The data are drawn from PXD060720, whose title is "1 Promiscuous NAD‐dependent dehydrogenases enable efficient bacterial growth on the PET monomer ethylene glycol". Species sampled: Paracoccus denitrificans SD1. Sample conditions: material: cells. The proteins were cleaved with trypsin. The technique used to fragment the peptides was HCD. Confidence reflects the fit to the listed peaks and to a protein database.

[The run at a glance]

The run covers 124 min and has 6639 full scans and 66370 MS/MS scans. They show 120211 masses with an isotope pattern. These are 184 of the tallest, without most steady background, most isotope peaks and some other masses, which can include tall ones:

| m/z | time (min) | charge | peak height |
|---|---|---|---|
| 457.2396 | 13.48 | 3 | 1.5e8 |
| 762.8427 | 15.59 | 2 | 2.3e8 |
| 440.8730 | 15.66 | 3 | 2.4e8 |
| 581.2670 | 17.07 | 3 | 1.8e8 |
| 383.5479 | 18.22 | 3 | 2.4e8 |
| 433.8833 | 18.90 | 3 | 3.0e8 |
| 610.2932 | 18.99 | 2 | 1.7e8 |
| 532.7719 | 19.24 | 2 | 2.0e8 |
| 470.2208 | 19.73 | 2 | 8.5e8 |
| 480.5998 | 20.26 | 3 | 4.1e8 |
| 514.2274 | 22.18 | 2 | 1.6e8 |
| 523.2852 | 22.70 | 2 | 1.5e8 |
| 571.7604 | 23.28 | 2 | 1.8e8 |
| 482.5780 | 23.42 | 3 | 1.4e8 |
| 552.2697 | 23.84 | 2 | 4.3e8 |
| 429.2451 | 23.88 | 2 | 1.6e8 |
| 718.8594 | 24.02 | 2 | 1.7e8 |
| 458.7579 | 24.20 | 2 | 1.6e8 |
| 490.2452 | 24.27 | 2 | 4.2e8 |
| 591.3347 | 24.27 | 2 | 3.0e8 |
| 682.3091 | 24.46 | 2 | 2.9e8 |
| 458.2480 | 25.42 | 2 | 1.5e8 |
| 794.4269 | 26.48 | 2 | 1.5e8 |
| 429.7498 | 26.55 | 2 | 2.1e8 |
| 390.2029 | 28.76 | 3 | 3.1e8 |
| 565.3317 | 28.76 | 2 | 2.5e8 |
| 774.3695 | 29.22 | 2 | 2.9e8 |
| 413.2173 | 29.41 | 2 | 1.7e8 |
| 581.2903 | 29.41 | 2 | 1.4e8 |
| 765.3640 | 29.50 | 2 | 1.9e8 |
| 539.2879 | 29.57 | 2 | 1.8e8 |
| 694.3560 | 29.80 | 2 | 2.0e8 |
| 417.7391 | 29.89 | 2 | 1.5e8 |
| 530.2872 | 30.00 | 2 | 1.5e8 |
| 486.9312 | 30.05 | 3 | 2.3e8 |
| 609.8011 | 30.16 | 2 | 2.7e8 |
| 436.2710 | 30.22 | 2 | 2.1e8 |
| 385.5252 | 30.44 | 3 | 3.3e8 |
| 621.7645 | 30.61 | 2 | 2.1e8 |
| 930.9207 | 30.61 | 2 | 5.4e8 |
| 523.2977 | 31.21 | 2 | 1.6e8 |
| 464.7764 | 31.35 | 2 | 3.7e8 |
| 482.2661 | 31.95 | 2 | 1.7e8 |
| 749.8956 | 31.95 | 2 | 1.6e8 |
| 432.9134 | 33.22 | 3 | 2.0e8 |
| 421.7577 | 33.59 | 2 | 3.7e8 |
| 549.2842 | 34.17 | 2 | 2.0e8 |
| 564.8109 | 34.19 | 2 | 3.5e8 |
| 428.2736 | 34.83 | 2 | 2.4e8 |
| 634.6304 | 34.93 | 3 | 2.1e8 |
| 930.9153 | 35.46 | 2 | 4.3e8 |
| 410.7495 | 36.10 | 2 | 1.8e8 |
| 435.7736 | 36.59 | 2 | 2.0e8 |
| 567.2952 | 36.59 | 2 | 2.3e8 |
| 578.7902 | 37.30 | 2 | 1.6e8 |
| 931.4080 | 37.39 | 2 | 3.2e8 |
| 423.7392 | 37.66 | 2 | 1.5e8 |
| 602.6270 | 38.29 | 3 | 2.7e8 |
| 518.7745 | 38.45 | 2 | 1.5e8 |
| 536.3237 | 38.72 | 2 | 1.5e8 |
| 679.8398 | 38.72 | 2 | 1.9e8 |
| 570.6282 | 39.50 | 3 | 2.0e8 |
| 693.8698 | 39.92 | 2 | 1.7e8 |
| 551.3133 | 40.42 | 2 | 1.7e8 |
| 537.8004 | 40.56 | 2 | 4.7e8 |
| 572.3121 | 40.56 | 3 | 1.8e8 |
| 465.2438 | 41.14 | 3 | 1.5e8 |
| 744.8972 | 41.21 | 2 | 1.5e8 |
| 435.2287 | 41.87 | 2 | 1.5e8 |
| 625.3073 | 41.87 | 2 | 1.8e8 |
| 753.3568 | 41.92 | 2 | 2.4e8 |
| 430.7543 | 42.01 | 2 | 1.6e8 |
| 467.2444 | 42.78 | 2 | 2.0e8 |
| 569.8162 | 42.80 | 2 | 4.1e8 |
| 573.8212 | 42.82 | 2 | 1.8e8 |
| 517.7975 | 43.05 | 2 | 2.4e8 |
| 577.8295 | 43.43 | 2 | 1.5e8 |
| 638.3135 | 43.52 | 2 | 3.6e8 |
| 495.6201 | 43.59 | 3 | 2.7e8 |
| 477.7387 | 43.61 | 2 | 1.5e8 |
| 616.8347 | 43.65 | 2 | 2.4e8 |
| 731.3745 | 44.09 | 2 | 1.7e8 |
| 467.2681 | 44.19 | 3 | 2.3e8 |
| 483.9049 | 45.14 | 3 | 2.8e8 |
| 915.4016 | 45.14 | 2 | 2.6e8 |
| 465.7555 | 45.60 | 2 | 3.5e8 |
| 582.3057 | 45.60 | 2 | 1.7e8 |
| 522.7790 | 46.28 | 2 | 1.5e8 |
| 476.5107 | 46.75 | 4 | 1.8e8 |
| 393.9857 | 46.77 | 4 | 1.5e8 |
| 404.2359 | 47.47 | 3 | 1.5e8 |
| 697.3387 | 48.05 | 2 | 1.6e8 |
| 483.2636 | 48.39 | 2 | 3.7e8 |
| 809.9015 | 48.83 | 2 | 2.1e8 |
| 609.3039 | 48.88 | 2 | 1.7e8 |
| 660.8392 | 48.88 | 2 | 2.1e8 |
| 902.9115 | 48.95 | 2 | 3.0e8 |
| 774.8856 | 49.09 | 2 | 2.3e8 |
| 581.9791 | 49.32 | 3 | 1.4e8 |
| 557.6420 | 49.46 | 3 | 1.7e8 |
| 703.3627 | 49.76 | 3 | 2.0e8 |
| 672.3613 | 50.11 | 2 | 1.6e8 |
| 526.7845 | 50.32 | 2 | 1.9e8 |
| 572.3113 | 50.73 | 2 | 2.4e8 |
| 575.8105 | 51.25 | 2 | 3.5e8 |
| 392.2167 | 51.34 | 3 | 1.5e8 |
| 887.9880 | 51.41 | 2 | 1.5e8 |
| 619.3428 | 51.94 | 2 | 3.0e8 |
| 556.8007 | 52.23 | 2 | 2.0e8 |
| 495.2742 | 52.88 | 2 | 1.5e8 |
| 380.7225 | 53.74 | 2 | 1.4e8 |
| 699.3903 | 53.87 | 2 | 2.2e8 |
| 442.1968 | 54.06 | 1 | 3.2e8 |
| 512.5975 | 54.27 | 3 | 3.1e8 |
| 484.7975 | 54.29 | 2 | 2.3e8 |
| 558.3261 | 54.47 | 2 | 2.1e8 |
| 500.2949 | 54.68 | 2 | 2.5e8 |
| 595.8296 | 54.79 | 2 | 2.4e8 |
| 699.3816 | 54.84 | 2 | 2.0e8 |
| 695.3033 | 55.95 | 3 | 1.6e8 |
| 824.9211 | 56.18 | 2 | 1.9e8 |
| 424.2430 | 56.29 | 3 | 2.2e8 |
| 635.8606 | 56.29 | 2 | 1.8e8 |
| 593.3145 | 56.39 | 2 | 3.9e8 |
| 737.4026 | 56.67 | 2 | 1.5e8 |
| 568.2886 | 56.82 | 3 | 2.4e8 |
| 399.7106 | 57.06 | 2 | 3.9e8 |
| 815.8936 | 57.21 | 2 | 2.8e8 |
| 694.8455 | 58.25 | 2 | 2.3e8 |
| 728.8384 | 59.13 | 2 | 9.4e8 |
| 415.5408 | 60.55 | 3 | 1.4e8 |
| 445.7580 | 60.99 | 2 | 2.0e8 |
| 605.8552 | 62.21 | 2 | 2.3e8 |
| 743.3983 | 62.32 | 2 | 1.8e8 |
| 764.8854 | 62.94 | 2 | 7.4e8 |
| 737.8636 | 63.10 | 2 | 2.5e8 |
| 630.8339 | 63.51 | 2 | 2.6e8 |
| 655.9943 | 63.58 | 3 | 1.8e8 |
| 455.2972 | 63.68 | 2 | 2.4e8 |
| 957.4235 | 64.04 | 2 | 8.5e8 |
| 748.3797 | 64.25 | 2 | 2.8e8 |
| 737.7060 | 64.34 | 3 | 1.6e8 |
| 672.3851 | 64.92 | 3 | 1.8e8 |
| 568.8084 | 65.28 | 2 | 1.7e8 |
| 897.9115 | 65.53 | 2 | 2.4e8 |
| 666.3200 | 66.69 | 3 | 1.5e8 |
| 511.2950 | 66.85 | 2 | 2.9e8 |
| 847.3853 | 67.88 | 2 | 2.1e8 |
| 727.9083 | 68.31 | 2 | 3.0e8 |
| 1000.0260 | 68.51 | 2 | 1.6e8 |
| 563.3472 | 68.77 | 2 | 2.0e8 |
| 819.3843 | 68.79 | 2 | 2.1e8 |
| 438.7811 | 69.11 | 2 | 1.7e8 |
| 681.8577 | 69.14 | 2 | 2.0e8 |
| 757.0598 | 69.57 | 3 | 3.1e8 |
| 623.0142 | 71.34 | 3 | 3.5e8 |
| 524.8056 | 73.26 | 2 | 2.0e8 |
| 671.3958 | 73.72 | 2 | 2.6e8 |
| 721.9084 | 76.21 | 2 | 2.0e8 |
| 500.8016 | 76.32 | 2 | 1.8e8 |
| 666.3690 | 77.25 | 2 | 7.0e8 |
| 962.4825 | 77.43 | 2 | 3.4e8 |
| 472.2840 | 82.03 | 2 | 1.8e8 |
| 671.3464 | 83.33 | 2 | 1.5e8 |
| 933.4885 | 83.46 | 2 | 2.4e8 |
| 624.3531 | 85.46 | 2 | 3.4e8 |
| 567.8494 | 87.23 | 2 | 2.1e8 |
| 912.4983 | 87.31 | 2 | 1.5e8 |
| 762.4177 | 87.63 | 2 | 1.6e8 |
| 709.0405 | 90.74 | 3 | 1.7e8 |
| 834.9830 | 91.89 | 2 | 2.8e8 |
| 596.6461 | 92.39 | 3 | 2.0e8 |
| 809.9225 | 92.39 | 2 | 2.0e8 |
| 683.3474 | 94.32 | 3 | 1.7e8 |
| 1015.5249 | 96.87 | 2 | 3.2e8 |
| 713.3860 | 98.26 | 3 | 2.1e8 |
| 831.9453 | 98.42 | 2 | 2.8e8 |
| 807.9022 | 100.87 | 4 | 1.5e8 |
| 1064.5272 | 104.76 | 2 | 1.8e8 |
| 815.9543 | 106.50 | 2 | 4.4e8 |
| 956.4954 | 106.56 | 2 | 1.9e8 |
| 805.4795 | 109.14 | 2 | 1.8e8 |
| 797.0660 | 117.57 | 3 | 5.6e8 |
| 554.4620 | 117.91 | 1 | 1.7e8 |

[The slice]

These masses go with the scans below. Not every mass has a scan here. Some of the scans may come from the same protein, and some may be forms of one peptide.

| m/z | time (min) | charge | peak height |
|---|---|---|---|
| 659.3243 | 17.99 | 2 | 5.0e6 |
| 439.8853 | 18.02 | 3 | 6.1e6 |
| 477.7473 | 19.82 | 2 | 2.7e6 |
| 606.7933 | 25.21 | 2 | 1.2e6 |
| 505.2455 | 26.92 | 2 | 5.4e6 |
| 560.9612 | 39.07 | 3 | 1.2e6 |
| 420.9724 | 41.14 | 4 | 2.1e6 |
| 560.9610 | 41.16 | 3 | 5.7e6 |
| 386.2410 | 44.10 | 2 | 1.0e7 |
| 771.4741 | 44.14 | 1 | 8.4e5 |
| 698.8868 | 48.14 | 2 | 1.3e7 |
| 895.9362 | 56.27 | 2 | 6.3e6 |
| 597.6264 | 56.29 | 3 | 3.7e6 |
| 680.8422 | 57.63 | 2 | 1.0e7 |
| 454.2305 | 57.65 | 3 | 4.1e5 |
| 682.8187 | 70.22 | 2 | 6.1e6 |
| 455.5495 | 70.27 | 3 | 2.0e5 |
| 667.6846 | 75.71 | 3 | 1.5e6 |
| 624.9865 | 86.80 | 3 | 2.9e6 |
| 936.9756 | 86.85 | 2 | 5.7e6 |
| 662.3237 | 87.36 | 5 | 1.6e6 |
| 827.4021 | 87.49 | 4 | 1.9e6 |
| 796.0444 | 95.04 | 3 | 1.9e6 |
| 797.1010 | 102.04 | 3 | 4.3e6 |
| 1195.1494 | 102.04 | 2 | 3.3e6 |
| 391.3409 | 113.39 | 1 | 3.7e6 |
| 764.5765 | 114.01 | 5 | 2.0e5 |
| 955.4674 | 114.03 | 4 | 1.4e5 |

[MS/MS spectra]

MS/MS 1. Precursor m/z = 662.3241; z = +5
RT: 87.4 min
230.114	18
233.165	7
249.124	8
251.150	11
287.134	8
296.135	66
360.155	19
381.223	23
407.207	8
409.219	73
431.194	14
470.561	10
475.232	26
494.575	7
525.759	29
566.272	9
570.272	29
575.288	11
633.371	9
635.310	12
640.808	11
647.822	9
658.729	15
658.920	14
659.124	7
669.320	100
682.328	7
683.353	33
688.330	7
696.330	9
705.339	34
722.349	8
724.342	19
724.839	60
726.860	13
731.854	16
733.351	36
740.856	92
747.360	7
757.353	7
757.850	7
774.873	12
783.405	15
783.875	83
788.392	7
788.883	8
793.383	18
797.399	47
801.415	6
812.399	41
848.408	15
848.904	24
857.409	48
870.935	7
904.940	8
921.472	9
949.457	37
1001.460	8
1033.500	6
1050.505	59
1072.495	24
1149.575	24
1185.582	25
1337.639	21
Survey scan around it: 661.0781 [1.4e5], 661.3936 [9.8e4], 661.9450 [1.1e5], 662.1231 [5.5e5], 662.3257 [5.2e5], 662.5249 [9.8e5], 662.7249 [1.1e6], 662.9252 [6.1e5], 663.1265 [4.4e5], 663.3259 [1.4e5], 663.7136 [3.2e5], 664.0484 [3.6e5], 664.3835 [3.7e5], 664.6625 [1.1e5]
Assignments:
mz,ion
669.32,y11^2
740.86,b14^2
783.88,y13^2
409.22,b4
296.14,b3
724.84,y12-NH3^2
857.41,y14^2
797.40,b15^2
812.40,y6
949.46,y7
733.35,y12^2
705.34,b13^2
683.35,y5
525.76,b10^2
570.27,y4
475.23,y7^2
848.90,y14-NH3^2
1149.58,y9
381.22,a4
1337.64,y11
724.34,y12-H2O^2
360.16,PFD internal
230.11,TQ internal
793.38,b8
731.85,b14-H2O^2
848.41,y14-H2O^2
431.19,PFDA internal
774.87,y13-H2O^2
635.31,b6
251.15,HL internal
640.81,y10^2
575.29,y9^2
470.56,b13^3
921.47,b9
647.82,b12^2
696.33,b13-H2O^2
249.12,FT internal
788.88,b15-NH3^2
287.13,TQG internal
407.21,y3
722.35,b7
904.94,y15-H2O^2
788.39,b15-H2O^2
870.94,b16^2
1033.50,b10-NH3
Proposed peptides:
#1 TGHLPESAKEPFDALFTQGMVTHEIYMTR as its M+1 isotope	99%

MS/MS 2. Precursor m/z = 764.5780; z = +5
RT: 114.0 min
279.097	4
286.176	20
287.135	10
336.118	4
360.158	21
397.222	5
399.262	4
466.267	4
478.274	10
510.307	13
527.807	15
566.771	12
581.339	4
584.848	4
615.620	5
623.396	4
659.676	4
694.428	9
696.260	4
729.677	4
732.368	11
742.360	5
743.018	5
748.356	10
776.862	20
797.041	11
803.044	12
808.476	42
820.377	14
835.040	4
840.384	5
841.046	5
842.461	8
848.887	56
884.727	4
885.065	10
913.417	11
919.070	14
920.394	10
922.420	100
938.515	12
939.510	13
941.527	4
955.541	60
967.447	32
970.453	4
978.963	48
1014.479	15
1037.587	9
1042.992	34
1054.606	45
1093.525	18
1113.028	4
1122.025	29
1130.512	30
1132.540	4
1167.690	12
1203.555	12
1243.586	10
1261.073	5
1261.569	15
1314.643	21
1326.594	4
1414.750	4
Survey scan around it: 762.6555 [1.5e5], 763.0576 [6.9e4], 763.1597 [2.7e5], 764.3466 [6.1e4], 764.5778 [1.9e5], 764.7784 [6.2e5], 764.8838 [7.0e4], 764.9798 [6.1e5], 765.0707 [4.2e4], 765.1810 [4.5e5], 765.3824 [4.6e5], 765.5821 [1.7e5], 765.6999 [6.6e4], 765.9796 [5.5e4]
Assignments:
mz,ion
922.42,y16^2
955.54,b8
848.89,y15^2
978.96,y17^2
1054.61,b9
808.48,b7
1042.99,y19^2
1122.03,y21^2
360.16,LMD internal
776.86,y13^2
1093.53,y20^2
1014.48,y18^2
820.38,y14^2
939.51,b8-NH3 iso1
510.31,b4
938.52,b8-NH3
1203.56,y22^2
566.77,y9^2
1167.69,b10
732.37,y6
913.42,y16-H2O^2
748.36,y21^3
885.07,y24^3 iso1
287.14,GTGA internal
694.43,b6
1037.59,b9-NH3
397.22,PIW internal
840.38,y15-NH3^2
1261.07,y23^2
841.05,y23^3
1326.59,y24^2
623.40,b5
336.12,DYG internal
884.73,y24^3
466.27,y4
1132.54,y9
970.45,y17-NH3^2
1113.03,y21-H2O^2
279.10,DY internal
Proposed peptides:
#1 LPIWIANFVLMDYGTGAIFGSPAHDERDHEFATK	98%

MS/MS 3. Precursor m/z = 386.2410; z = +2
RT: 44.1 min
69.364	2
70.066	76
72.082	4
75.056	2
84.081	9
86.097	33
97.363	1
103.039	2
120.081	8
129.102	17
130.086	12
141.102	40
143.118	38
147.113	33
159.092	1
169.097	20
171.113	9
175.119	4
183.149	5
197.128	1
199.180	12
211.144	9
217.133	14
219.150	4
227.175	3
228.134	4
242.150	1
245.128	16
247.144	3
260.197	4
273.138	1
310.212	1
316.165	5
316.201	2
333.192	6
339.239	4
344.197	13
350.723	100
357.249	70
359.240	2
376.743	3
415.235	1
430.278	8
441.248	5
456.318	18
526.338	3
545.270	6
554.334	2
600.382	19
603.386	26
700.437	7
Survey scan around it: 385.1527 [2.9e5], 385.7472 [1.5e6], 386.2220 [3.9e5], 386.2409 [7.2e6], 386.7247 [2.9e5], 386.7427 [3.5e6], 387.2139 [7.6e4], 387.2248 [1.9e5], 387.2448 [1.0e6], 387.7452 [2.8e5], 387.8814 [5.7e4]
Assignments:
mz,ion
350.72,y6^2
70.07,immonium P
357.25,y3
141.10,a2
86.10,immonium L/I
147.11,y1
603.39,y5
169.10,b2
456.32,y4
129.10,y1-H2O
245.13,PF internal
217.13,PF-CO internal
344.20,PFV internal
130.09,y1-NH3
211.14,PL internal
84.08,immonium K-NH3
120.08,immonium F
700.44,y6
183.15,PL-CO internal
316.17,b3
441.25,PFVP internal
219.15,FV-CO internal
72.08,immonium V
260.20,y2
339.24,y3-H2O
247.14,FV internal
554.33,PFVPL internal
310.21,VPL internal
197.13,VP internal
415.24,b4
Proposed peptides:
#1 APFVPLK	99%

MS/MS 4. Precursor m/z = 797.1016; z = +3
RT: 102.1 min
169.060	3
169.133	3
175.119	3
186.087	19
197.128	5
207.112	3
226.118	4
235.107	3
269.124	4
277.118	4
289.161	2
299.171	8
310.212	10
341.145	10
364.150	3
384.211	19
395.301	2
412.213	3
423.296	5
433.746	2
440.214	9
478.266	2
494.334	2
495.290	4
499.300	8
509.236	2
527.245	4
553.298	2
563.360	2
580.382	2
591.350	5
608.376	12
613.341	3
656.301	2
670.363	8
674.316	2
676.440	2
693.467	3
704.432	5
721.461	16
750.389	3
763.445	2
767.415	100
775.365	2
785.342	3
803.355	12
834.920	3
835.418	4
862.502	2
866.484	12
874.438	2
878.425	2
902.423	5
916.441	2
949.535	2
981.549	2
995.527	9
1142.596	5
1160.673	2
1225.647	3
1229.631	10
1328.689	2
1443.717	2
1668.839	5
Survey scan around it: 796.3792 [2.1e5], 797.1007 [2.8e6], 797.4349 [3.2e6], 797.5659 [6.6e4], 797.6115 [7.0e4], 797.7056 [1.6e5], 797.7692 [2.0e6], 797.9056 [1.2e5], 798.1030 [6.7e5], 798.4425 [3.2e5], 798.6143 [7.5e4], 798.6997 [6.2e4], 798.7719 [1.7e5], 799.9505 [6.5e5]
Assignments:
mz,ion
767.42,y7
384.21,y7^2
186.09,b2
721.46,b7
608.38,b6
866.48,y8
1229.63,y11
341.15,PQD internal
310.21,LPV internal
440.21,PQDV internal
995.53,y9
499.30,y4
670.36,y6
299.17,b3
704.43,b7-NH3
591.35,b6-NH3
1142.60,y10
197.13,PV internal
423.30,LPVL internal
1668.84,y15
277.12,FE internal
495.29,b5
226.12,PQ internal
835.42,y15^2 iso1
527.25,PQDVS internal
269.12,PGN internal
834.92,y15^2
175.12,y1
693.47,a7
613.34,y5
750.39,y7-NH3
169.13,PV-CO internal
364.15,SFE internal
169.06,b2-NH3
235.11,SF internal
207.11,SF-CO internal
478.27,b5-NH3
580.38,a6
1443.72,y13
433.75,y8^2
289.16,y2
1160.67,b11
1328.69,y12
674.32,PQDVSF internal
Proposed peptides:
#1 ANLPVLLPQDVSFEVPGNPLNR	99%

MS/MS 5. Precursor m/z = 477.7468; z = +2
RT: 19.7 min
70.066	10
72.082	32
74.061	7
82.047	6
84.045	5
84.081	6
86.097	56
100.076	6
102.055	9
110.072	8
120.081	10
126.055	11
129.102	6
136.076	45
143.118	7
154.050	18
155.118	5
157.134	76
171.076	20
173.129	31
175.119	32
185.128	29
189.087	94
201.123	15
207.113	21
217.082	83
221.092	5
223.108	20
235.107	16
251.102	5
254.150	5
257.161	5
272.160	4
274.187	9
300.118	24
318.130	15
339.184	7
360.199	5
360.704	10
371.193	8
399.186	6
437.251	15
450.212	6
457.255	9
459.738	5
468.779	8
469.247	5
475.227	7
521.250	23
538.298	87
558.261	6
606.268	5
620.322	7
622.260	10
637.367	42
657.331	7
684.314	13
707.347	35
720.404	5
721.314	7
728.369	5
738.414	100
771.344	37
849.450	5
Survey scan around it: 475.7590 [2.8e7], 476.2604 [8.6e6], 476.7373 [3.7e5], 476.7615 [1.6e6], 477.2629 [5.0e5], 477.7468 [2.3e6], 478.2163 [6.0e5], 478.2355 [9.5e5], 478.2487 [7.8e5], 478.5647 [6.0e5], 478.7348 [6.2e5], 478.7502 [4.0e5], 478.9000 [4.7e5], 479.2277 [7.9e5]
Assignments:
mz,ion
738.41,y6
189.09,a2
538.30,y4
217.08,b2
136.08,immonium Y
637.37,y5
72.08,immonium V
175.12,y1
173.13,TV-CO internal
300.12,b3-H2O
318.13,b3
437.25,y3
201.12,TV internal
360.70,y6-H2O^2
274.19,y2
102.06,immonium E
74.06,immonium T
399.19,b4-H2O
257.16,y2-NH3
720.40,y6-H2O
84.05,immonium E-H2O
849.45,y7-H2O
Proposed peptides:
#1 SETVTYVR	99%
Probable second peptide in the scan: ALSYAM[Oxidation]QR (2+, m/z 478.24): b2 185.13, b3 272.16, y3 450.21, y4 521.25, y5 684.31, y6 771.34

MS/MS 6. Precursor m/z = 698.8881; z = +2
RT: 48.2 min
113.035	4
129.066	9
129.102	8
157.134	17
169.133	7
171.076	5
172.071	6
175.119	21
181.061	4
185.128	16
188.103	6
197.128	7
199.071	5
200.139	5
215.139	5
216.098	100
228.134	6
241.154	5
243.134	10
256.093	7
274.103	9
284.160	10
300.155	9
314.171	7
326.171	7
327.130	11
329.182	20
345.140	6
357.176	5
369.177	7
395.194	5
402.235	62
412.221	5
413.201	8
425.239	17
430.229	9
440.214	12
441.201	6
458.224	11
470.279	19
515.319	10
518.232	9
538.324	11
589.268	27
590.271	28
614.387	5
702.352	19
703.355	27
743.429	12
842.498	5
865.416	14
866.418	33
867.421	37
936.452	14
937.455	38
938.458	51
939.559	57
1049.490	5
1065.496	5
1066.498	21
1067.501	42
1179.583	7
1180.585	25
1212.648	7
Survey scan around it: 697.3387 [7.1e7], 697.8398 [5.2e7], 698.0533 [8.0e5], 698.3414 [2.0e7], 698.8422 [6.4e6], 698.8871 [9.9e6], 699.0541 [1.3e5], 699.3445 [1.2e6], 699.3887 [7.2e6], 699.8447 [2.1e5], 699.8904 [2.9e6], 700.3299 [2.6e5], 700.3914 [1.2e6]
Assignments:
mz,ion
402.24,y4
939.56,y9
470.28,y9^2
425.24,PVEV internal
157.13,a2
185.13,b2
440.21,b5-H2O
743.43,y7
458.22,b5
538.32,PVEVI internal
515.32,y5
300.16,b3
430.23,a5
274.10,DGT internal
129.10,y1-H2O
326.17,PVE internal
1212.65,y12
256.09,DGT-H2O internal
345.14,ADGT internal
614.39,y6
842.50,y8
357.18,b4
200.14,y2-H2O
Proposed peptides:
#1 LADGTPVEVIPSAK	99%
Probable second peptide in the scan: TNLEAYIANNDR (2+, m/z 697.34): y1 175.12, b2 216.10, b3 329.18, y4 518.23, y5 589.27, y6 702.35, y7 865.42, y8 936.45, y9 1065.50

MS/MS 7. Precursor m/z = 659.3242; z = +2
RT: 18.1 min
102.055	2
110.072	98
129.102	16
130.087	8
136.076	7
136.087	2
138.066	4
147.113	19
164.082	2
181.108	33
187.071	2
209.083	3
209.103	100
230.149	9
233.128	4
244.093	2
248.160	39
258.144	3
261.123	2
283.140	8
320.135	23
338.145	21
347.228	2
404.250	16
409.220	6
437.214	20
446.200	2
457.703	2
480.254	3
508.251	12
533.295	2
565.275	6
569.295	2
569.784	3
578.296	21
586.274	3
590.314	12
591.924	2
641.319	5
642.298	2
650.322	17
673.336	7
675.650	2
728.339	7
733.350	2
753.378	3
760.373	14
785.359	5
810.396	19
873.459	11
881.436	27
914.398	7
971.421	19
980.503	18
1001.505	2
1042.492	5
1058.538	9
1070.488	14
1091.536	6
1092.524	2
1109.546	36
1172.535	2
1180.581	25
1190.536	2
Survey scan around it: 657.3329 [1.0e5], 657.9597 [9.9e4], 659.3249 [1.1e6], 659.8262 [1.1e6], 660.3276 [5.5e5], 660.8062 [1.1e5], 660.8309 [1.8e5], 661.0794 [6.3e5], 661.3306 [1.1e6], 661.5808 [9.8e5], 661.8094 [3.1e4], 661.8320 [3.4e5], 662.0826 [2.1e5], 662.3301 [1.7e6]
Assignments:
mz,ion
209.10,b2
110.07,immonium H
248.16,y2
1109.55,y11
181.11,a2
881.44,y9
1180.58,y12
320.14,b3-H2O
338.15,b3
437.21,b4
810.40,y8
147.11,y1
971.42,b10
980.50,y10
650.32,p-H2O^2
404.25,y4
129.10,y1-H2O
1070.49,b11
590.31,y6
508.25,b5
230.15,y2-H2O
283.14,b6^2
130.09,y1-NH3
914.40,b9
136.08,immonium Y
728.34,b7
565.28,b6
1091.54,y11-H2O
409.22,a4
1042.49,a11
785.36,b8
753.38,y7
586.27,b12^2
258.14,GVT internal
480.25,a5
347.23,y3
1092.52,y11-NH3
244.09,GEG internal
533.30,y5
102.06,immonium E
187.07,GE internal
457.70,b9^2
Proposed peptides:
#1 HAEVAGYGEGVTK	99%

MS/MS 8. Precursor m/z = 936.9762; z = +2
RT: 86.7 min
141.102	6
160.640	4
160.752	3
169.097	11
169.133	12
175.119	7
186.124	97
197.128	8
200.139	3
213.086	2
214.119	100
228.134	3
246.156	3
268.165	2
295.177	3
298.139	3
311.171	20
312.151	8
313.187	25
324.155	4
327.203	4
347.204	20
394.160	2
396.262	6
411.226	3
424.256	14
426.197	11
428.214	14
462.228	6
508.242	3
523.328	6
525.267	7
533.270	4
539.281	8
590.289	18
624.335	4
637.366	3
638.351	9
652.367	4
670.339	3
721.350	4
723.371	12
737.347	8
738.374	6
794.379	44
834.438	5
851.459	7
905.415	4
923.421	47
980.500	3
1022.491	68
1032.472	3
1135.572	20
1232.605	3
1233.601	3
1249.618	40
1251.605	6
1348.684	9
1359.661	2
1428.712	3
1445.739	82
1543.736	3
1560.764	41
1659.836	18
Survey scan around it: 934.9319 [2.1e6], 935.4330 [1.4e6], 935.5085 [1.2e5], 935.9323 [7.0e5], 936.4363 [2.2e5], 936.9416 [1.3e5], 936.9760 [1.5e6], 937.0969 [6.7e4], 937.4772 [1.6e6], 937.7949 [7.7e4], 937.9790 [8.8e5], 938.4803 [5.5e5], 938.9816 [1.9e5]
Assignments:
mz,ion
214.12,b2
186.12,a2
1445.74,y14
1022.49,y10
923.42,y9
794.38,y8
1560.76,y15
1249.62,y12
313.19,b3
311.17,PVN internal
1135.57,y11
347.20,y3
590.29,y6
1659.84,y16
428.21,b4
424.26,PVNI internal
723.37,y14^2
169.13,PV-CO internal
426.20,DPVN internal
1348.68,y13
197.13,PV internal
175.12,y1
525.27,b5
851.46,b8
738.37,b7
462.23,y4
523.33,PVNIV internal
834.44,b8-NH3
721.35,b7-NH3
624.34,b6
533.27,y5
905.42,y9-H2O
652.37,PVNIVE internal
327.20,VNI internal
228.13,NI internal
1543.74,y15-NH3
246.16,y2
295.18,b3-H2O
411.23,VVDP internal
1428.71,y14-NH3
200.14,NI-CO internal
508.24,b5-NH3
213.09,DP internal
Proposed peptides:
#1 NVVDPVNIVEGFGADTAR	99%

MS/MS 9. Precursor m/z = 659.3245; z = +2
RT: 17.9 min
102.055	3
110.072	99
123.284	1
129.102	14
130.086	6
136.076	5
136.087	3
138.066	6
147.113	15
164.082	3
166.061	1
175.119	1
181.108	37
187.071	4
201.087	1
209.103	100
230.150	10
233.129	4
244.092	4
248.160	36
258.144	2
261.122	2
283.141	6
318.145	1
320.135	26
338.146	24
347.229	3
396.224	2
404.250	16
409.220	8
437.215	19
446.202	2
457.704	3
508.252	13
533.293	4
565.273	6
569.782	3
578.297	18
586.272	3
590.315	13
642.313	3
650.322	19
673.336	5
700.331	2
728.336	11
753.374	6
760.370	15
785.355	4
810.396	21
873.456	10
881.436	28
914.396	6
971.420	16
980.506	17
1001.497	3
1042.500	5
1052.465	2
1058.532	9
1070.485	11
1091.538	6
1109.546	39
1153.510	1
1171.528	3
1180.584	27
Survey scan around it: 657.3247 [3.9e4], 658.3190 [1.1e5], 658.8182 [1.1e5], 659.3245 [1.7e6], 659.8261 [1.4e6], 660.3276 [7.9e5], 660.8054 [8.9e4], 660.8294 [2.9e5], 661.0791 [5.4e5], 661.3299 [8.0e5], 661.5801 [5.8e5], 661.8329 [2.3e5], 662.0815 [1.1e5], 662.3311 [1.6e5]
The same precursor as scan 7 and at about the same time. Recurring here: that scan's y5, y6, y7, y8, y9, y10, y11 and y12.
Assignments:
mz,ion
209.10,b2
110.07,immonium H
1109.55,y11
181.11,a2
248.16,y2
881.44,y9
1180.58,y12
320.14,b3-H2O
338.15,b3
810.40,y8
437.22,b4
650.32,p-H2O^2
980.51,y10
404.25,y4
971.42,b10
147.11,y1
129.10,y1-H2O
590.32,y6
508.25,b5
1070.49,b11
728.34,b7
230.15,y2-H2O
409.22,a4
565.27,b6
1091.54,y11-H2O
914.40,b9
283.14,b6^2
130.09,y1-NH3
753.37,y7
136.08,immonium Y
1042.50,a11
785.36,b8
244.09,GEG internal
533.29,y5
187.07,GE internal
1171.53,b12
586.27,b12^2
347.23,y3
102.06,immonium E
457.70,b9^2
258.14,GVT internal
201.09,AE internal
Proposed peptides:
#1 HAEVAGYGEGVTK	99%

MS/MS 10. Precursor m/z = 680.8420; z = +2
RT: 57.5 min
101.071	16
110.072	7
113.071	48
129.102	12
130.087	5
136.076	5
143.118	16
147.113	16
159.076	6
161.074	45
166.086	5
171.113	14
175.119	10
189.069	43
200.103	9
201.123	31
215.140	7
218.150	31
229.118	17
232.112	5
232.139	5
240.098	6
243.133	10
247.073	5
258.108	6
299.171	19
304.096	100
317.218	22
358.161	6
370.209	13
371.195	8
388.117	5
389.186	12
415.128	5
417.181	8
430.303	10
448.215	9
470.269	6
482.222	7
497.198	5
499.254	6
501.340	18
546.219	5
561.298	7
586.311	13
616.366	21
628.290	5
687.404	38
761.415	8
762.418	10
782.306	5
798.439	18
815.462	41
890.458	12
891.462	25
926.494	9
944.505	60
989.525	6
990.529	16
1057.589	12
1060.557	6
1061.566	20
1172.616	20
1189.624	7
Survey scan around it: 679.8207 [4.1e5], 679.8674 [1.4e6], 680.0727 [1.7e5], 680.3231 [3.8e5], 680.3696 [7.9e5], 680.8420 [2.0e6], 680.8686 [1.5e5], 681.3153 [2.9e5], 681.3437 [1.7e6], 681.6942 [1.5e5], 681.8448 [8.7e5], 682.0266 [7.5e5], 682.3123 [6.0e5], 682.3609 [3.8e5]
Assignments:
mz,ion
304.10,b3
944.51,y9
161.07,a2
189.07,b2
815.46,y8
687.40,y7
201.12,y2-NH3
218.15,y2
317.22,y3
616.37,y6
1172.62,y11
798.44,y8-NH3
501.34,y5
229.12,DL internal
101.07,immonium Q
147.11,y1
143.12,VA-CO internal
171.11,VA internal
389.19,a4
129.10,y1-H2O
1057.59,y10
243.13,LE internal
430.30,y4
926.49,y9-H2O
200.10,QA internal
371.20,LEQ internal
417.18,b4
215.14,LE-CO internal
258.11,EQ internal
358.16,DLE internal
240.10,EQ-H2O internal
130.09,y1-NH3
546.22,b5
247.07,MD internal
Proposed peptides:
#1 GMDLEQADALVAK	99%

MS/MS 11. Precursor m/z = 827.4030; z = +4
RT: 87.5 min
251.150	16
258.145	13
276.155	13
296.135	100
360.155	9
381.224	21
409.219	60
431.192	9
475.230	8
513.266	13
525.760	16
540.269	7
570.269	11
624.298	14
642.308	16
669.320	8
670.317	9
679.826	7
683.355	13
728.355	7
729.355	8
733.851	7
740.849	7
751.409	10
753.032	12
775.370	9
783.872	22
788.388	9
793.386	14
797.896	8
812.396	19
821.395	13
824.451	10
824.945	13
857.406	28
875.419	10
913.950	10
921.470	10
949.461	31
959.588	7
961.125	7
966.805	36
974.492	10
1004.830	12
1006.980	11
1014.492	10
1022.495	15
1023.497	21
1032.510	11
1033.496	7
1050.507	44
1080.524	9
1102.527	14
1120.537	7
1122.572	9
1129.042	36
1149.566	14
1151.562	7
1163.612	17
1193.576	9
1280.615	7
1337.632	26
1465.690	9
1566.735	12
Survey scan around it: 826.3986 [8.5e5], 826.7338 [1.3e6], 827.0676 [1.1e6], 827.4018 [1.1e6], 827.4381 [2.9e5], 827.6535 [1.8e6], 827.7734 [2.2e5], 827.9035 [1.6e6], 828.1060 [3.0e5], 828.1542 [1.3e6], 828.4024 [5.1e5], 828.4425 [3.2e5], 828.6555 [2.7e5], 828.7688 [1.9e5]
Assignments:
mz,ion
296.14,b3
409.22,b4
1050.51,b10
966.81,y25^3
1129.04,b21^2
949.46,y7
857.41,y14^2
1337.63,y11
783.87,y13^2
381.22,a4
812.40,y6
525.76,b10^2
642.31,PESAKE internal
251.15,HL internal
1149.57,y9
793.39,b8
683.36,y5
258.15,KE internal
513.27,PESAK internal
753.03,b21^3
1566.74,y13
1006.98,y17^2
570.27,y4
1032.51,b10-H2O
921.47,b9
875.42,b24^3
913.95,y15^2
1465.69,y12
1080.52,y18^2
788.39,b15-H2O^2
431.19,PFDA internal
775.37,b8-H2O
1193.58,y20^2
360.16,PFD internal
669.32,y11^2
475.23,y7^2
1120.54,b21-NH3^2
1033.50,b10-NH3
1280.62,y10
740.85,b14^2
Proposed peptides:
#1 TGHLPESAKEPFDALFTQGMVTHEIYMTR	99%

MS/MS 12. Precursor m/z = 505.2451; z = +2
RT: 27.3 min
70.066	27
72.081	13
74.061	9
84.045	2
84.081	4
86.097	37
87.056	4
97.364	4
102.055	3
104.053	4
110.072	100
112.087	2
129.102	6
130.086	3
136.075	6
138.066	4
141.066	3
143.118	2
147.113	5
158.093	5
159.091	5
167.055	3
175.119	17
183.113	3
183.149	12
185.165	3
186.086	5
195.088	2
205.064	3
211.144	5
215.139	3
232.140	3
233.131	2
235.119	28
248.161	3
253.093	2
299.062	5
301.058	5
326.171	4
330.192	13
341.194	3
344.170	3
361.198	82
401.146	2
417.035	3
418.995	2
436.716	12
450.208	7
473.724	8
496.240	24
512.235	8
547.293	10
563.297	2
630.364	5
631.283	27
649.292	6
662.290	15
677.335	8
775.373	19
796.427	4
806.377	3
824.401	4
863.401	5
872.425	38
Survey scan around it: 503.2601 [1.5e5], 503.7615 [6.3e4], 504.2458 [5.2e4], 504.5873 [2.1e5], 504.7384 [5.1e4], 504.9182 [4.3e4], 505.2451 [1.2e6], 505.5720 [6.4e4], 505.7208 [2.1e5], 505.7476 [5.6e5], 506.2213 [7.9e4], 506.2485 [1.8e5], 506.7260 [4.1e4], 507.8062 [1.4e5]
Assignments:
mz,ion
110.07,immonium H
361.20,y2
872.43,y7
86.10,immonium L/I
235.12,b2
70.07,immonium P
631.28,b6-H2O
496.24,p-H2O^2
775.37,y6
175.12,y1
662.29,y5
330.19,b3-H2O
183.15,PL-CO internal
436.72,y7^2
512.24,PLDAD internal
649.29,b6
159.09,immonium W
211.14,PL internal
158.09,y1-NH3
326.17,PLD internal
344.17,y2-NH3
112.09,immonium R-NH3
Proposed peptides:
#1 HPLDADWR	99%

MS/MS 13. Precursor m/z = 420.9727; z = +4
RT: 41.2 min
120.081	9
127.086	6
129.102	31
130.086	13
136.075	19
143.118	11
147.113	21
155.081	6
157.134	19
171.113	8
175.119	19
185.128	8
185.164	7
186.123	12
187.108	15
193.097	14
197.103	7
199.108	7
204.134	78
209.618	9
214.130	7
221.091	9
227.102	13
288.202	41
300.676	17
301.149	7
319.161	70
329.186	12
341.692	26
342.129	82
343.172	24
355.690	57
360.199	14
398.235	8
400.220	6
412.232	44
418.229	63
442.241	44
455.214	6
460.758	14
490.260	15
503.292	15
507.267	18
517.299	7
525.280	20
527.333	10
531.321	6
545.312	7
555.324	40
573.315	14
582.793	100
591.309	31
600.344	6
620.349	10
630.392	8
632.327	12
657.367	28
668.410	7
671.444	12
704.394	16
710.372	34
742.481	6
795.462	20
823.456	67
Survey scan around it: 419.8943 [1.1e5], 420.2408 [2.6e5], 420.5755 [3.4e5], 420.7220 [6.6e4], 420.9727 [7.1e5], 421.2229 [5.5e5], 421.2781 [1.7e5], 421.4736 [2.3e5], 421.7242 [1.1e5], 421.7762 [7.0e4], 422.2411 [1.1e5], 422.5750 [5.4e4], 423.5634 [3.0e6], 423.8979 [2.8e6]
Assignments:
mz,ion
582.79,b10^2
342.13,PED internal
204.13,y2
319.16,y3
823.46,b7
418.23,y4
355.69,b6^2
412.23,b7^2
710.37,b6
129.10,y1-H2O
147.11,y1
795.46,a7
525.28,b9^2
136.08,immonium Y
187.11,y2-NH3
573.32,b5
460.76,b8^2
130.09,y1-NH3
227.10,PE internal
632.33,y6
186.12,y2-H2O
209.62,y4^2
301.15,y3-H2O
517.30,y5
214.13,b2
197.10,b2-NH3
199.11,PE-CO internal
455.21,LPED internal
400.22,y4-H2O
Proposed peptides:
#1 GRPVYHLPEDVVDGK	99%

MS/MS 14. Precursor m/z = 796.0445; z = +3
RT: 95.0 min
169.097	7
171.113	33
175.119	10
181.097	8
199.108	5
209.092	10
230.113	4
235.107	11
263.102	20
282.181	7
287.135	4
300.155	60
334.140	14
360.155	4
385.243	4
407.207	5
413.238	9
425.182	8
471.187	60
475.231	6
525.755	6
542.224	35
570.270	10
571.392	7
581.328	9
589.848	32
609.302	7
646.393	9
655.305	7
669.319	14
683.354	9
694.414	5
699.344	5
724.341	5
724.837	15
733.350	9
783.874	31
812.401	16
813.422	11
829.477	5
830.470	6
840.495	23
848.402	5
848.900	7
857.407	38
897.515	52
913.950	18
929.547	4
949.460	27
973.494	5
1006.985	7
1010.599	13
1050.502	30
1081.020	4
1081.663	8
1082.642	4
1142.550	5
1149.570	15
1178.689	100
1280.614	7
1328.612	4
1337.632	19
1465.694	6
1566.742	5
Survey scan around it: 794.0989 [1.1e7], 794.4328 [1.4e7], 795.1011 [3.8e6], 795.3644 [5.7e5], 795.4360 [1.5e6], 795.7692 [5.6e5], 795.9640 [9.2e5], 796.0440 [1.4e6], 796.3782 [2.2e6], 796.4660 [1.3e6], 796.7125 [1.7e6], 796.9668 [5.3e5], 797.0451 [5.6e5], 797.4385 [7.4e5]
Relative to scan 11, this peptide measures about 920.47 Da lighter. The peaks in common include scan 11's y11, y11^2, y12, y13, y13^2, y14^2, y15^2 and y17^2. Moved by the same mass, divided by the ion's charge: scan 11's y20^2 to 733.35 (y12^2 here).
Assignments:
mz,ion
471.19,b4-H2O
300.16,DAL internal
857.41,y14^2
542.22,b5-H2O
783.87,y13^2
1050.50,y8
949.46,y7
263.10,FD internal
1337.63,y11
913.95,y15^2
812.40,y6
1149.57,y9
724.84,y12-NH3^2
334.14,FDA internal
669.32,y11^2
235.11,FD-CO internal
175.12,y1
209.09,b2-H2O
570.27,y4
683.35,y5
733.35,y12^2
1006.99,y17^2
848.90,y14-NH3^2
1280.61,y10
655.31,b6-H2O
1465.69,y12
525.76,y8^2
475.23,y7^2
199.11,a2
1566.74,y13
848.40,y14-H2O^2
407.21,y3
724.34,y12-H2O^2
230.11,TQ internal
360.16,PFD internal
287.14,TQG internal
Proposed peptides:
#1 EPFDALFTQGMVTHEIYMTR	99%

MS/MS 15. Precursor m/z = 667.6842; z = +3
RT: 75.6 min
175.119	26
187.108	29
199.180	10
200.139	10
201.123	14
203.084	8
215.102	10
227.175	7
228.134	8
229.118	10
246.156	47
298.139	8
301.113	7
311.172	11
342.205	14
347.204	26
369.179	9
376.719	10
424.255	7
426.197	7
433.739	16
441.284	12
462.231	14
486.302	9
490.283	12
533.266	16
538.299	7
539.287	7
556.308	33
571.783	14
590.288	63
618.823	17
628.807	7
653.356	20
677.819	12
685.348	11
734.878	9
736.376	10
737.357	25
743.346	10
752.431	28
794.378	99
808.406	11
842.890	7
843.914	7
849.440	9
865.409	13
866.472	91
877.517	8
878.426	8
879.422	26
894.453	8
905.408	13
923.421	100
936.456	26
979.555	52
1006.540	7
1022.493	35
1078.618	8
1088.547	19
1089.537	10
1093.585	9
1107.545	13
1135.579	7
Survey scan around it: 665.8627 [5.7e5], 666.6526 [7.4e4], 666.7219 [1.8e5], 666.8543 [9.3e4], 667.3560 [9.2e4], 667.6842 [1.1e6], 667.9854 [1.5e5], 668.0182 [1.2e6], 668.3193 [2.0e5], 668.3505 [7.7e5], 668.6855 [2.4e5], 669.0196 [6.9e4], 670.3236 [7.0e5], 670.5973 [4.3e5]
Compared with scan 8, the neutral mass is about 128.09 Da heavier. Shared peaks include scan 8's y3, y4, y5, y6, y8, y9, y10 and y11. Moved by the same mass: that scan's b3 to 441.28 (b4 here), b4 to 556.31 (b5 here), b5 to 653.36 (b6 here), b6 to 752.43 (b7 here), b7 to 866.47 (b8 here).
Assignments:
mz,ion
923.42,y9
794.38,y8
866.47,b8
590.29,y6
979.56,b9
246.16,y2
1022.49,y10
556.31,b5
187.11,VD-CO internal
752.43,b7
175.12,y1
347.20,y3
737.36,y7
653.36,b6
533.27,y5
433.74,b8^2
342.21,IVE internal
462.23,y4
201.12,VE-CO internal
905.41,y9-H2O
490.28,b9^2
441.28,b4
311.17,PVN internal
215.10,VD internal
376.72,b7^2
200.14,NI-CO internal
229.12,VE internal
849.44,b8-NH3
369.18,y7^2
228.13,NI internal
1078.62,b10
539.29,b5-NH3
1135.58,y11
426.20,DPVN internal
538.30,b5-H2O
424.26,b4-NH3
Proposed peptides:
#1 KNVVDPVNIVEGFGADTAR	99%

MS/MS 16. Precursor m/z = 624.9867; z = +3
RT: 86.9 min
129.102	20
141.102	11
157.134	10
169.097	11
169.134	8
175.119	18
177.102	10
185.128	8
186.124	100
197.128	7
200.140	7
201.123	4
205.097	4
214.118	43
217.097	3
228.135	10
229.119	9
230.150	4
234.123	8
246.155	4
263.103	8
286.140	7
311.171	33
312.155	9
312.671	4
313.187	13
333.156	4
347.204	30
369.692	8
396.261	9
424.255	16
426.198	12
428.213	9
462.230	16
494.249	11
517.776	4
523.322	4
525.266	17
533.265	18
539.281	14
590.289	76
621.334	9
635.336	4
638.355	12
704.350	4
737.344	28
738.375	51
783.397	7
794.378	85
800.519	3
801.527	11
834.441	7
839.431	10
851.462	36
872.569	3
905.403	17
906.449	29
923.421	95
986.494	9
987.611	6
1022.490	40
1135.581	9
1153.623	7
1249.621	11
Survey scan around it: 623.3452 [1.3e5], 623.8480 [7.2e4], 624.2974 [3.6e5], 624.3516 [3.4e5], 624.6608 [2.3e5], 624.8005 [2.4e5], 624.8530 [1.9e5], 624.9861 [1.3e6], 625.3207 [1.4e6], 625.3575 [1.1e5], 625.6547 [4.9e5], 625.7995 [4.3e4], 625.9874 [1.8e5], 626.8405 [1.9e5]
The same neutral mass as scan 8, at another charge and at about the same time. The peaks in common include scan 8's y4, y5, y6, y8, y9, y10, y11 and y12.
Assignments:
mz,ion
186.12,a2
923.42,y9
794.38,y8
590.29,y6
738.38,b7
214.12,b2
1022.49,y10
851.46,b8
311.17,PVN internal
347.20,y3
175.12,y1
533.27,y5
525.27,b5
905.40,y9-H2O
424.26,PVNI internal
462.23,y4
313.19,b3
426.20,DPVN internal
1249.62,y12
177.10,GF-CO internal
228.14,NI internal
428.21,b4
312.16,VDP internal
229.12,VE internal
1135.58,y11
169.13,PV-CO internal
286.14,VEG internal
197.13,PV internal
834.44,b8-NH3
200.14,NI-CO internal
205.10,GF internal
246.16,y2
523.32,PVNIV internal
333.16,GFGA internal
201.12,VE-CO internal
Proposed peptides:
#1 NVVDPVNIVEGFGADTAR	99%

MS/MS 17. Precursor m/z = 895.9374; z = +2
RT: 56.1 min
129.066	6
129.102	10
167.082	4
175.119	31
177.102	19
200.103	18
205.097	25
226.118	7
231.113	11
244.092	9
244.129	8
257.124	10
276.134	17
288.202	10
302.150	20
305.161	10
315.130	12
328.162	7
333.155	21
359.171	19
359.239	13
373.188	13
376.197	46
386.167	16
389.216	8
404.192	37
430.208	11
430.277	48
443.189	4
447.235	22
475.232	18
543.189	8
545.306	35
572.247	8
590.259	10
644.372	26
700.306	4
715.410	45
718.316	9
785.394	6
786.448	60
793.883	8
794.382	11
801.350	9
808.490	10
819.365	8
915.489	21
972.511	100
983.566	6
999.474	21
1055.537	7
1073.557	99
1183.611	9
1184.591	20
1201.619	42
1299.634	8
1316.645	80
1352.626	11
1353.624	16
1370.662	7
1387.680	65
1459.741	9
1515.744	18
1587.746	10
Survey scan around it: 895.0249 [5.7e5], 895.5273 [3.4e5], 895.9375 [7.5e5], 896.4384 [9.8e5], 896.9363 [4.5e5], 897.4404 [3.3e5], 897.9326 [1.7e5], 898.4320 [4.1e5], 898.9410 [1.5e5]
Assignments:
mz,ion
972.51,y10
1073.56,y11
1316.65,y13
1387.68,y14
786.45,y8
430.28,y4
376.20,a5
715.41,y7
1201.62,y12
404.19,b5
545.31,y5
175.12,y1
644.37,y6
205.10,b2
447.24,a6
915.49,y9
333.16,b4
1184.59,y12-NH3
177.10,a2
200.10,AGA internal
475.23,b6
1515.74,y16
276.13,b3
386.17,AADQ internal
359.24,y3
315.13,ADQ internal
590.26,b7
288.20,y2
305.16,a4
718.32,b8
801.35,b9-H2O
1183.61,y12-H2O
244.09,DQ internal
572.25,b7-H2O
819.37,b9
1370.66,y14-NH3
129.07,AG internal
700.31,b8-H2O
Proposed peptides:
#1 GFAGAADQTGEAAVDAAIR	99%

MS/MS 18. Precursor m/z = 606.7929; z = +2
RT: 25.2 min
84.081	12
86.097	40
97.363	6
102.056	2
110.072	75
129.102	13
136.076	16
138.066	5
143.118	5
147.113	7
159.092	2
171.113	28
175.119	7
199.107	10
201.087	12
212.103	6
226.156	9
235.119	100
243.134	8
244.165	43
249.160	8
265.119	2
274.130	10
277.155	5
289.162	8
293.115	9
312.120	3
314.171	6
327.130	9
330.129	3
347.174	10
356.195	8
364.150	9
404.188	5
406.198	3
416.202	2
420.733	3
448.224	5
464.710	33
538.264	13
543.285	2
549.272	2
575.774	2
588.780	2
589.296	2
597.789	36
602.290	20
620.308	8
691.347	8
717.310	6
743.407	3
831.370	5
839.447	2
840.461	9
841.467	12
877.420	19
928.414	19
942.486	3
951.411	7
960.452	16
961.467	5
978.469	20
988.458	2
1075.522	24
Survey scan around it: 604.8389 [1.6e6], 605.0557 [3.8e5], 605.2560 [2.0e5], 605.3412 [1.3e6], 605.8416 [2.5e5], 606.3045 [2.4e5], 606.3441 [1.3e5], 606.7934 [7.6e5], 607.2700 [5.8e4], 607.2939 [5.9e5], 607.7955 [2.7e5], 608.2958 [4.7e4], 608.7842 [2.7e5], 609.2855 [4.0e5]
Assignments:
mz,ion
235.12,b2
110.07,immonium H
244.17,y2
597.79,p-H2O^2
171.11,PT-CO internal
1075.52,y10
978.47,y9
602.29,y6-H2O
877.42,y8
960.45,y9-H2O
538.26,y10^2
129.10,y1-H2O
84.08,immonium K-NH3
347.17,y3
199.11,PT internal
226.16,y2-H2O
691.35,y7
620.31,y6
951.41,b9-H2O
147.11,y1
448.22,y4
159.09,immonium W
549.27,y5
Proposed peptides:
#1 HPTWAATTCPK	90%

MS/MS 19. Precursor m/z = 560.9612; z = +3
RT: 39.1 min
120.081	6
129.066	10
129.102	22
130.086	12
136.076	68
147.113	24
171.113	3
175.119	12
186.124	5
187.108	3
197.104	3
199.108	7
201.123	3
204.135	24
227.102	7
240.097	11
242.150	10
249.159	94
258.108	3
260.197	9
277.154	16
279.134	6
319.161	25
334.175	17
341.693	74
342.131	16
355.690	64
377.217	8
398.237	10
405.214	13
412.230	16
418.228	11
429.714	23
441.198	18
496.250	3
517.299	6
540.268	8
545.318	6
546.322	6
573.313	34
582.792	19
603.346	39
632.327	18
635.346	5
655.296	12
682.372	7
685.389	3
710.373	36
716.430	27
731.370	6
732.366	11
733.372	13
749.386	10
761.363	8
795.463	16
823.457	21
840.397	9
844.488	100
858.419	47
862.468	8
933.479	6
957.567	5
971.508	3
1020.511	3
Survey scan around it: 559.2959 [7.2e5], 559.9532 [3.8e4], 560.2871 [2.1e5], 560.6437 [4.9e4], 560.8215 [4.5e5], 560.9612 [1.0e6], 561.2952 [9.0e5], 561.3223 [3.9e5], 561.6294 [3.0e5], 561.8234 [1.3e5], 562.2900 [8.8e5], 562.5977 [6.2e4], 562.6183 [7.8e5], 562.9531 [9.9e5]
Same neutral mass as scan 13, at another charge, but 2 min earlier. Recurring here: scan 13's b7^2, b10^2, y1, y2, y3, y4, y5 and y6.
Assignments:
mz,ion
136.08,immonium Y
355.69,b6^2
858.42,y8
710.37,b6
573.31,b5
319.16,y3
204.14,y2
147.11,y1
429.71,y8^2
129.10,y1-H2O
823.46,b7
582.79,b10^2
441.20,PEDV internal
632.33,y6
795.46,a7
412.23,b7^2
342.13,PED internal
130.09,y1-NH3
655.30,PEDVVD internal
418.23,y4
840.40,y8-H2O
540.27,PEDVV internal
761.36,y7
199.11,PE-CO internal
227.10,PE internal
545.32,a5
517.30,y5
186.12,y2-H2O
197.10,b2-NH3
187.11,y2-NH3
971.51,y9
Proposed peptides:
#1 GRPVYHLPEDVVDGK	99%
Probable second peptide in the scan: YIGAIGGGTIAK (2+, m/z 560.82): b2 277.15, b3 334.18, b4 405.21, y6 546.32, y7 603.35, y8 716.43, y10 844.49, y11 957.57

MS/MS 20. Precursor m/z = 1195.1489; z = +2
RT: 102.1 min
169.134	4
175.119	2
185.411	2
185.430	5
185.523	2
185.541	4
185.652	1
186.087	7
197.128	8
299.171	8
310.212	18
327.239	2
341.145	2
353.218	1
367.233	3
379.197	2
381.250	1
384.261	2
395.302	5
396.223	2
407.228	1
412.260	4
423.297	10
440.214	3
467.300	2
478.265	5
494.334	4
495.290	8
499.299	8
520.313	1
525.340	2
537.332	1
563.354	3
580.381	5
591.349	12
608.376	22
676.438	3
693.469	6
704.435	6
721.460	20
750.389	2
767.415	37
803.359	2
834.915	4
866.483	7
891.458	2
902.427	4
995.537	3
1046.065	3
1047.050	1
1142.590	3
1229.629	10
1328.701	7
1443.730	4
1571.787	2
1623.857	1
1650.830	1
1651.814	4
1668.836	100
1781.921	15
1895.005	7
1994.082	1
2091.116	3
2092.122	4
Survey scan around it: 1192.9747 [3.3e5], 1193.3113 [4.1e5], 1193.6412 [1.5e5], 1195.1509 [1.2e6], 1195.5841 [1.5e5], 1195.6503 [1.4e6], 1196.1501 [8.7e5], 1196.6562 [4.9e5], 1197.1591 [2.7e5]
Same neutral mass as scan 4, at another charge and at about the same time. Shared peaks include that scan's y8, y9, y10, y11, y12, y13, y15 and y15^2.
Assignments:
mz,ion
1668.84,y15
767.42,y7
608.38,b6
721.46,b7
310.21,LPV internal
1781.92,y16
591.35,b6-NH3
1229.63,y11
423.30,LPVL internal
299.17,b3
499.30,y4
197.13,PV internal
495.29,b5
1895.01,y17
866.48,y8
186.09,b2
1328.70,y12
693.47,a7
704.44,b7-NH3
478.27,b5-NH3
580.38,a6
2092.12,y19 iso1
834.92,y15^2
169.13,PV-CO internal
1651.81,y15-NH3
1443.73,y13
440.21,PQDV internal
1046.07,y19^2
995.54,y9
1142.59,y10
2091.12,y19
396.22,b4
175.12,y1
467.30,a5
1571.79,y14
341.15,PQD internal
379.20,b4-NH3
750.39,y7-NH3
891.46,y16^2
1650.83,y15-H2O
1994.08,y18
Proposed peptides:
#1 ANLPVLLPQDVSFEVPGNPLNR	98%

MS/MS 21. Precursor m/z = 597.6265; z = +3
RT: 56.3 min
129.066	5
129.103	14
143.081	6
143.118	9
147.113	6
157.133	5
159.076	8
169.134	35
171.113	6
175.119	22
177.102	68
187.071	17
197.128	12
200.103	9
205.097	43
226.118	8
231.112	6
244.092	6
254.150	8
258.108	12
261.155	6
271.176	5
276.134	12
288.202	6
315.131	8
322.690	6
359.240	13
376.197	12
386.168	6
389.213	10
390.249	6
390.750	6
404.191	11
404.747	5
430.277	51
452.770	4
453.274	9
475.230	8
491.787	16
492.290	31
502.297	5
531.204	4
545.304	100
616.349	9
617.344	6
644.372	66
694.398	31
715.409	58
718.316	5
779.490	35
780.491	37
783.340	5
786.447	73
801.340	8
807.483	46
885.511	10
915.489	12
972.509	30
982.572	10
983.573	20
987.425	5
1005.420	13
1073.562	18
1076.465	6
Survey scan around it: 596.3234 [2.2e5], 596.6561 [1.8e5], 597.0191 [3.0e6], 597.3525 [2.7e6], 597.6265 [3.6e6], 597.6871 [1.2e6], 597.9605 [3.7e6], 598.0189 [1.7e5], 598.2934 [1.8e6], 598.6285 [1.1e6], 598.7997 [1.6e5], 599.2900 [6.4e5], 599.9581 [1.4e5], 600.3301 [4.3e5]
The same neutral mass as scan 17, at another charge and at about the same time. Recurring here: that scan's y4, y5, y6, y7, y8, y9, y10 and y11.
Assignments:
mz,ion
545.30,y5
786.45,y8
177.10,a2
644.37,y6
715.41,y7
430.28,y4
205.10,b2
972.51,y10
175.12,y1
1073.56,y11
187.07,AD internal
359.24,y3
1005.42,b11
376.20,a5
915.49,y9
258.11,AAD internal
276.13,b3
404.19,b5
143.12,AV-CO internal
200.10,AGA internal
315.13,ADQ internal
475.23,b6
159.08,TG internal
143.08,AA internal
1076.47,b12
386.17,AADQ internal
171.11,AV internal
288.20,y2
244.09,DQ internal
322.69,y6^2
987.43,b11-H2O
271.18,y2-NH3
718.32,b8
129.07,AG internal
Proposed peptides:
#1 GFAGAADQTGEAAVDAAIR	99%
Probable second peptide in the scan: LAQRPAGIPVGLNIGANK (3+, m/z 597.02): y1 147.11, y2 261.16, y4 389.21, y5 502.30, b7 694.40, b8 807.48, y9 885.51, y10 982.57

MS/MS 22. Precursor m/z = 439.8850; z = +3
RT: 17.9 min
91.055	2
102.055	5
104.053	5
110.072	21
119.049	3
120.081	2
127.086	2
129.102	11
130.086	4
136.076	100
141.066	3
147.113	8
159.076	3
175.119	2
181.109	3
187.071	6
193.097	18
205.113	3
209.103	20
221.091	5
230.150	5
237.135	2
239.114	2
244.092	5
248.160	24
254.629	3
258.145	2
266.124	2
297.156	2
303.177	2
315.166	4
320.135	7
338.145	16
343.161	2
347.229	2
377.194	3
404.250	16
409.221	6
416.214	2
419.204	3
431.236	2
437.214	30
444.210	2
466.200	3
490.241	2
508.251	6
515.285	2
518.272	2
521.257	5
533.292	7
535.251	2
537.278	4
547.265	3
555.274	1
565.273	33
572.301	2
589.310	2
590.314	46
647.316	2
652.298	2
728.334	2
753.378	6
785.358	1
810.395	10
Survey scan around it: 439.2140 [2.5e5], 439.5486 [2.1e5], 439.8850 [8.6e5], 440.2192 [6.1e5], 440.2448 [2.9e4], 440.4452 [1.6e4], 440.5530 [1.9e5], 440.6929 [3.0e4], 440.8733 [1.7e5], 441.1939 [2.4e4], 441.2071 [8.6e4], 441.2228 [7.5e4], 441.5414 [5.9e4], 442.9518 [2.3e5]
Same neutral mass as scan 7, at another charge and at about the same time. The peaks in common include that scan's y1, y2, y3, y4, y5, y6, y7 and y8.
Assignments:
mz,ion
136.08,immonium Y
590.31,y6
565.27,b6
437.21,b4
248.16,y2
110.07,immonium H
209.10,b2
193.10,GY-CO internal
404.25,y4
338.15,b3
129.10,y1-H2O
810.40,y8
147.11,y1
320.14,b3-H2O
533.29,y5
508.25,b5
187.07,GE internal
753.38,y7
409.22,a4
102.06,immonium E
244.09,GEG internal
230.15,y2-H2O
221.09,GY internal
130.09,y1-NH3
537.28,a6
159.08,GE-CO internal
181.11,a2
254.63,b5^2
547.27,b6-H2O
377.19,y7^2
419.20,b4-H2O
572.30,y6-H2O
347.23,y3
343.16,GEGV internal
515.29,y5-H2O
728.33,b7
258.15,y5-H2O^2
490.24,b5-H2O
785.36,b8
555.27,y11^2
Proposed peptides:
#1 HAEVAGYGEGVTK	99%

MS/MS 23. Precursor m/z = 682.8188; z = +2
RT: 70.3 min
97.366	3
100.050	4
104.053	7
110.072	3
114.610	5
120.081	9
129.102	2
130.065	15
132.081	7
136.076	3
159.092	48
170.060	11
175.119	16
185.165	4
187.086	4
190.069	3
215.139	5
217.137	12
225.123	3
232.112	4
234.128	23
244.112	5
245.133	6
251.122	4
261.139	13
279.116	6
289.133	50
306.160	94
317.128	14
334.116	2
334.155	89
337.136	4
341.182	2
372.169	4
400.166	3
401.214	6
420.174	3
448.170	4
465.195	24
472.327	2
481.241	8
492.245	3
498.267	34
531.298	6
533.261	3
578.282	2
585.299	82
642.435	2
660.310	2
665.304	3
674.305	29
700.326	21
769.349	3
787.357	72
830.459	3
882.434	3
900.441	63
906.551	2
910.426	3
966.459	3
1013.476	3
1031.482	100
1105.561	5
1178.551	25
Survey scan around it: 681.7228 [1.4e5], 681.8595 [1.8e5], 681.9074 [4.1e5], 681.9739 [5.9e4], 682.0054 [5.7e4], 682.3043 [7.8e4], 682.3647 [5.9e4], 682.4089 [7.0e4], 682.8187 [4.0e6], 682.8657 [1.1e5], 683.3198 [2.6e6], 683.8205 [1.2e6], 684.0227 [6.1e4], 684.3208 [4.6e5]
Assignments:
mz,ion
1031.48,y9
306.16,a2
334.16,b2
585.30,y5
787.36,y7
900.44,y8
159.09,immonium W
498.27,y4
674.31,p-NH3^2
1178.55,y10
465.20,b3
700.33,y6
175.12,y1
217.14,ML-CO internal
120.08,immonium F
481.24,y4-NH3
104.05,immonium M
279.12,FM internal
245.13,ML internal
401.21,y3
251.12,FM-CO internal
1013.48,y9-H2O
882.43,y8-H2O
769.35,y7-H2O
578.28,b4
Proposed peptides:
#1 WFMLSDSPPER	99%

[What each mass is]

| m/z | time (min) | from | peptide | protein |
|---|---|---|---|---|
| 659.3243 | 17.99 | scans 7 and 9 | HAEVAGYGEGVTK | leuS |
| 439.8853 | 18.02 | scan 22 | HAEVAGYGEGVTK | leuS |
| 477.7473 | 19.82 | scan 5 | SETVTYVR | leuS |
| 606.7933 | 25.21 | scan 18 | HPTWAATTCPK | leuS |
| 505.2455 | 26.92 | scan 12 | HPLDADWR | leuS |
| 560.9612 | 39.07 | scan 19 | GRPVYHLPEDVVDGK | leuS |
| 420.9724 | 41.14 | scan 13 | GRPVYHLPEDVVDGK | leuS |
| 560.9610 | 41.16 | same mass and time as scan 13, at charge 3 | GRPVYHLPEDVVDGK | leuS |
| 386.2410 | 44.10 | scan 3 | APFVPLK | leuS |
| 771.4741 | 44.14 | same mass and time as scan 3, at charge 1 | APFVPLK | leuS |
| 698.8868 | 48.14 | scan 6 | LADGTPVEVIPSAK | leuS |
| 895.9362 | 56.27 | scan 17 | GFAGAADQTGEAAVDAAIR | leuS |
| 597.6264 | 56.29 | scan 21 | GFAGAADQTGEAAVDAAIR | leuS |
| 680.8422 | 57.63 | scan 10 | GMDLEQADALVAK | leuS |
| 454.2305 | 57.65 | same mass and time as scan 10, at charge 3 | GMDLEQADALVAK | leuS |
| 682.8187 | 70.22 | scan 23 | WFMLSDSPPER | leuS |
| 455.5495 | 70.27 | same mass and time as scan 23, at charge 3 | WFMLSDSPPER | leuS |
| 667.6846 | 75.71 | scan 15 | KNVVDPVNIVEGFGADTAR | leuS |
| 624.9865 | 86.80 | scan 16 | NVVDPVNIVEGFGADTAR | leuS |
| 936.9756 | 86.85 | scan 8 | NVVDPVNIVEGFGADTAR | leuS |
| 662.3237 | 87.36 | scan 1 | TGHLPESAKEPFDALFTQGMVTHEIYMTR as its M+1 isotope | leuS |
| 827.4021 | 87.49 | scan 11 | TGHLPESAKEPFDALFTQGMVTHEIYMTR | leuS |
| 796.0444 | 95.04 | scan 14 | EPFDALFTQGMVTHEIYMTR | leuS |
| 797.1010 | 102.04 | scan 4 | ANLPVLLPQDVSFEVPGNPLNR | leuS |
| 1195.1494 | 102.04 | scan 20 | ANLPVLLPQDVSFEVPGNPLNR | leuS |
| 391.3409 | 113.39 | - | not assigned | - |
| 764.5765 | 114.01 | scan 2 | LPIWIANFVLMDYGTGAIFGSPAHDERDHEFATK | leuS |
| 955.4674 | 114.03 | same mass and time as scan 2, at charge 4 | LPIWIANFVLMDYGTGAIFGSPAHDERDHEFATK | leuS |

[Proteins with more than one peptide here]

- Scans 1, 2, 3, 4, 5, 6, 7, 8, 9, 10, 11, 12, 13, 14, 15, 16, 17, 18, 19, 20, 21, 22 and 23: 16 peptides of Leucine--tRNA ligase (leuS, A1B5Q5). These scans cover residues 310-351, 364-423, 457-489, 561-589, 593-621 and 627-656 of its 844 residues.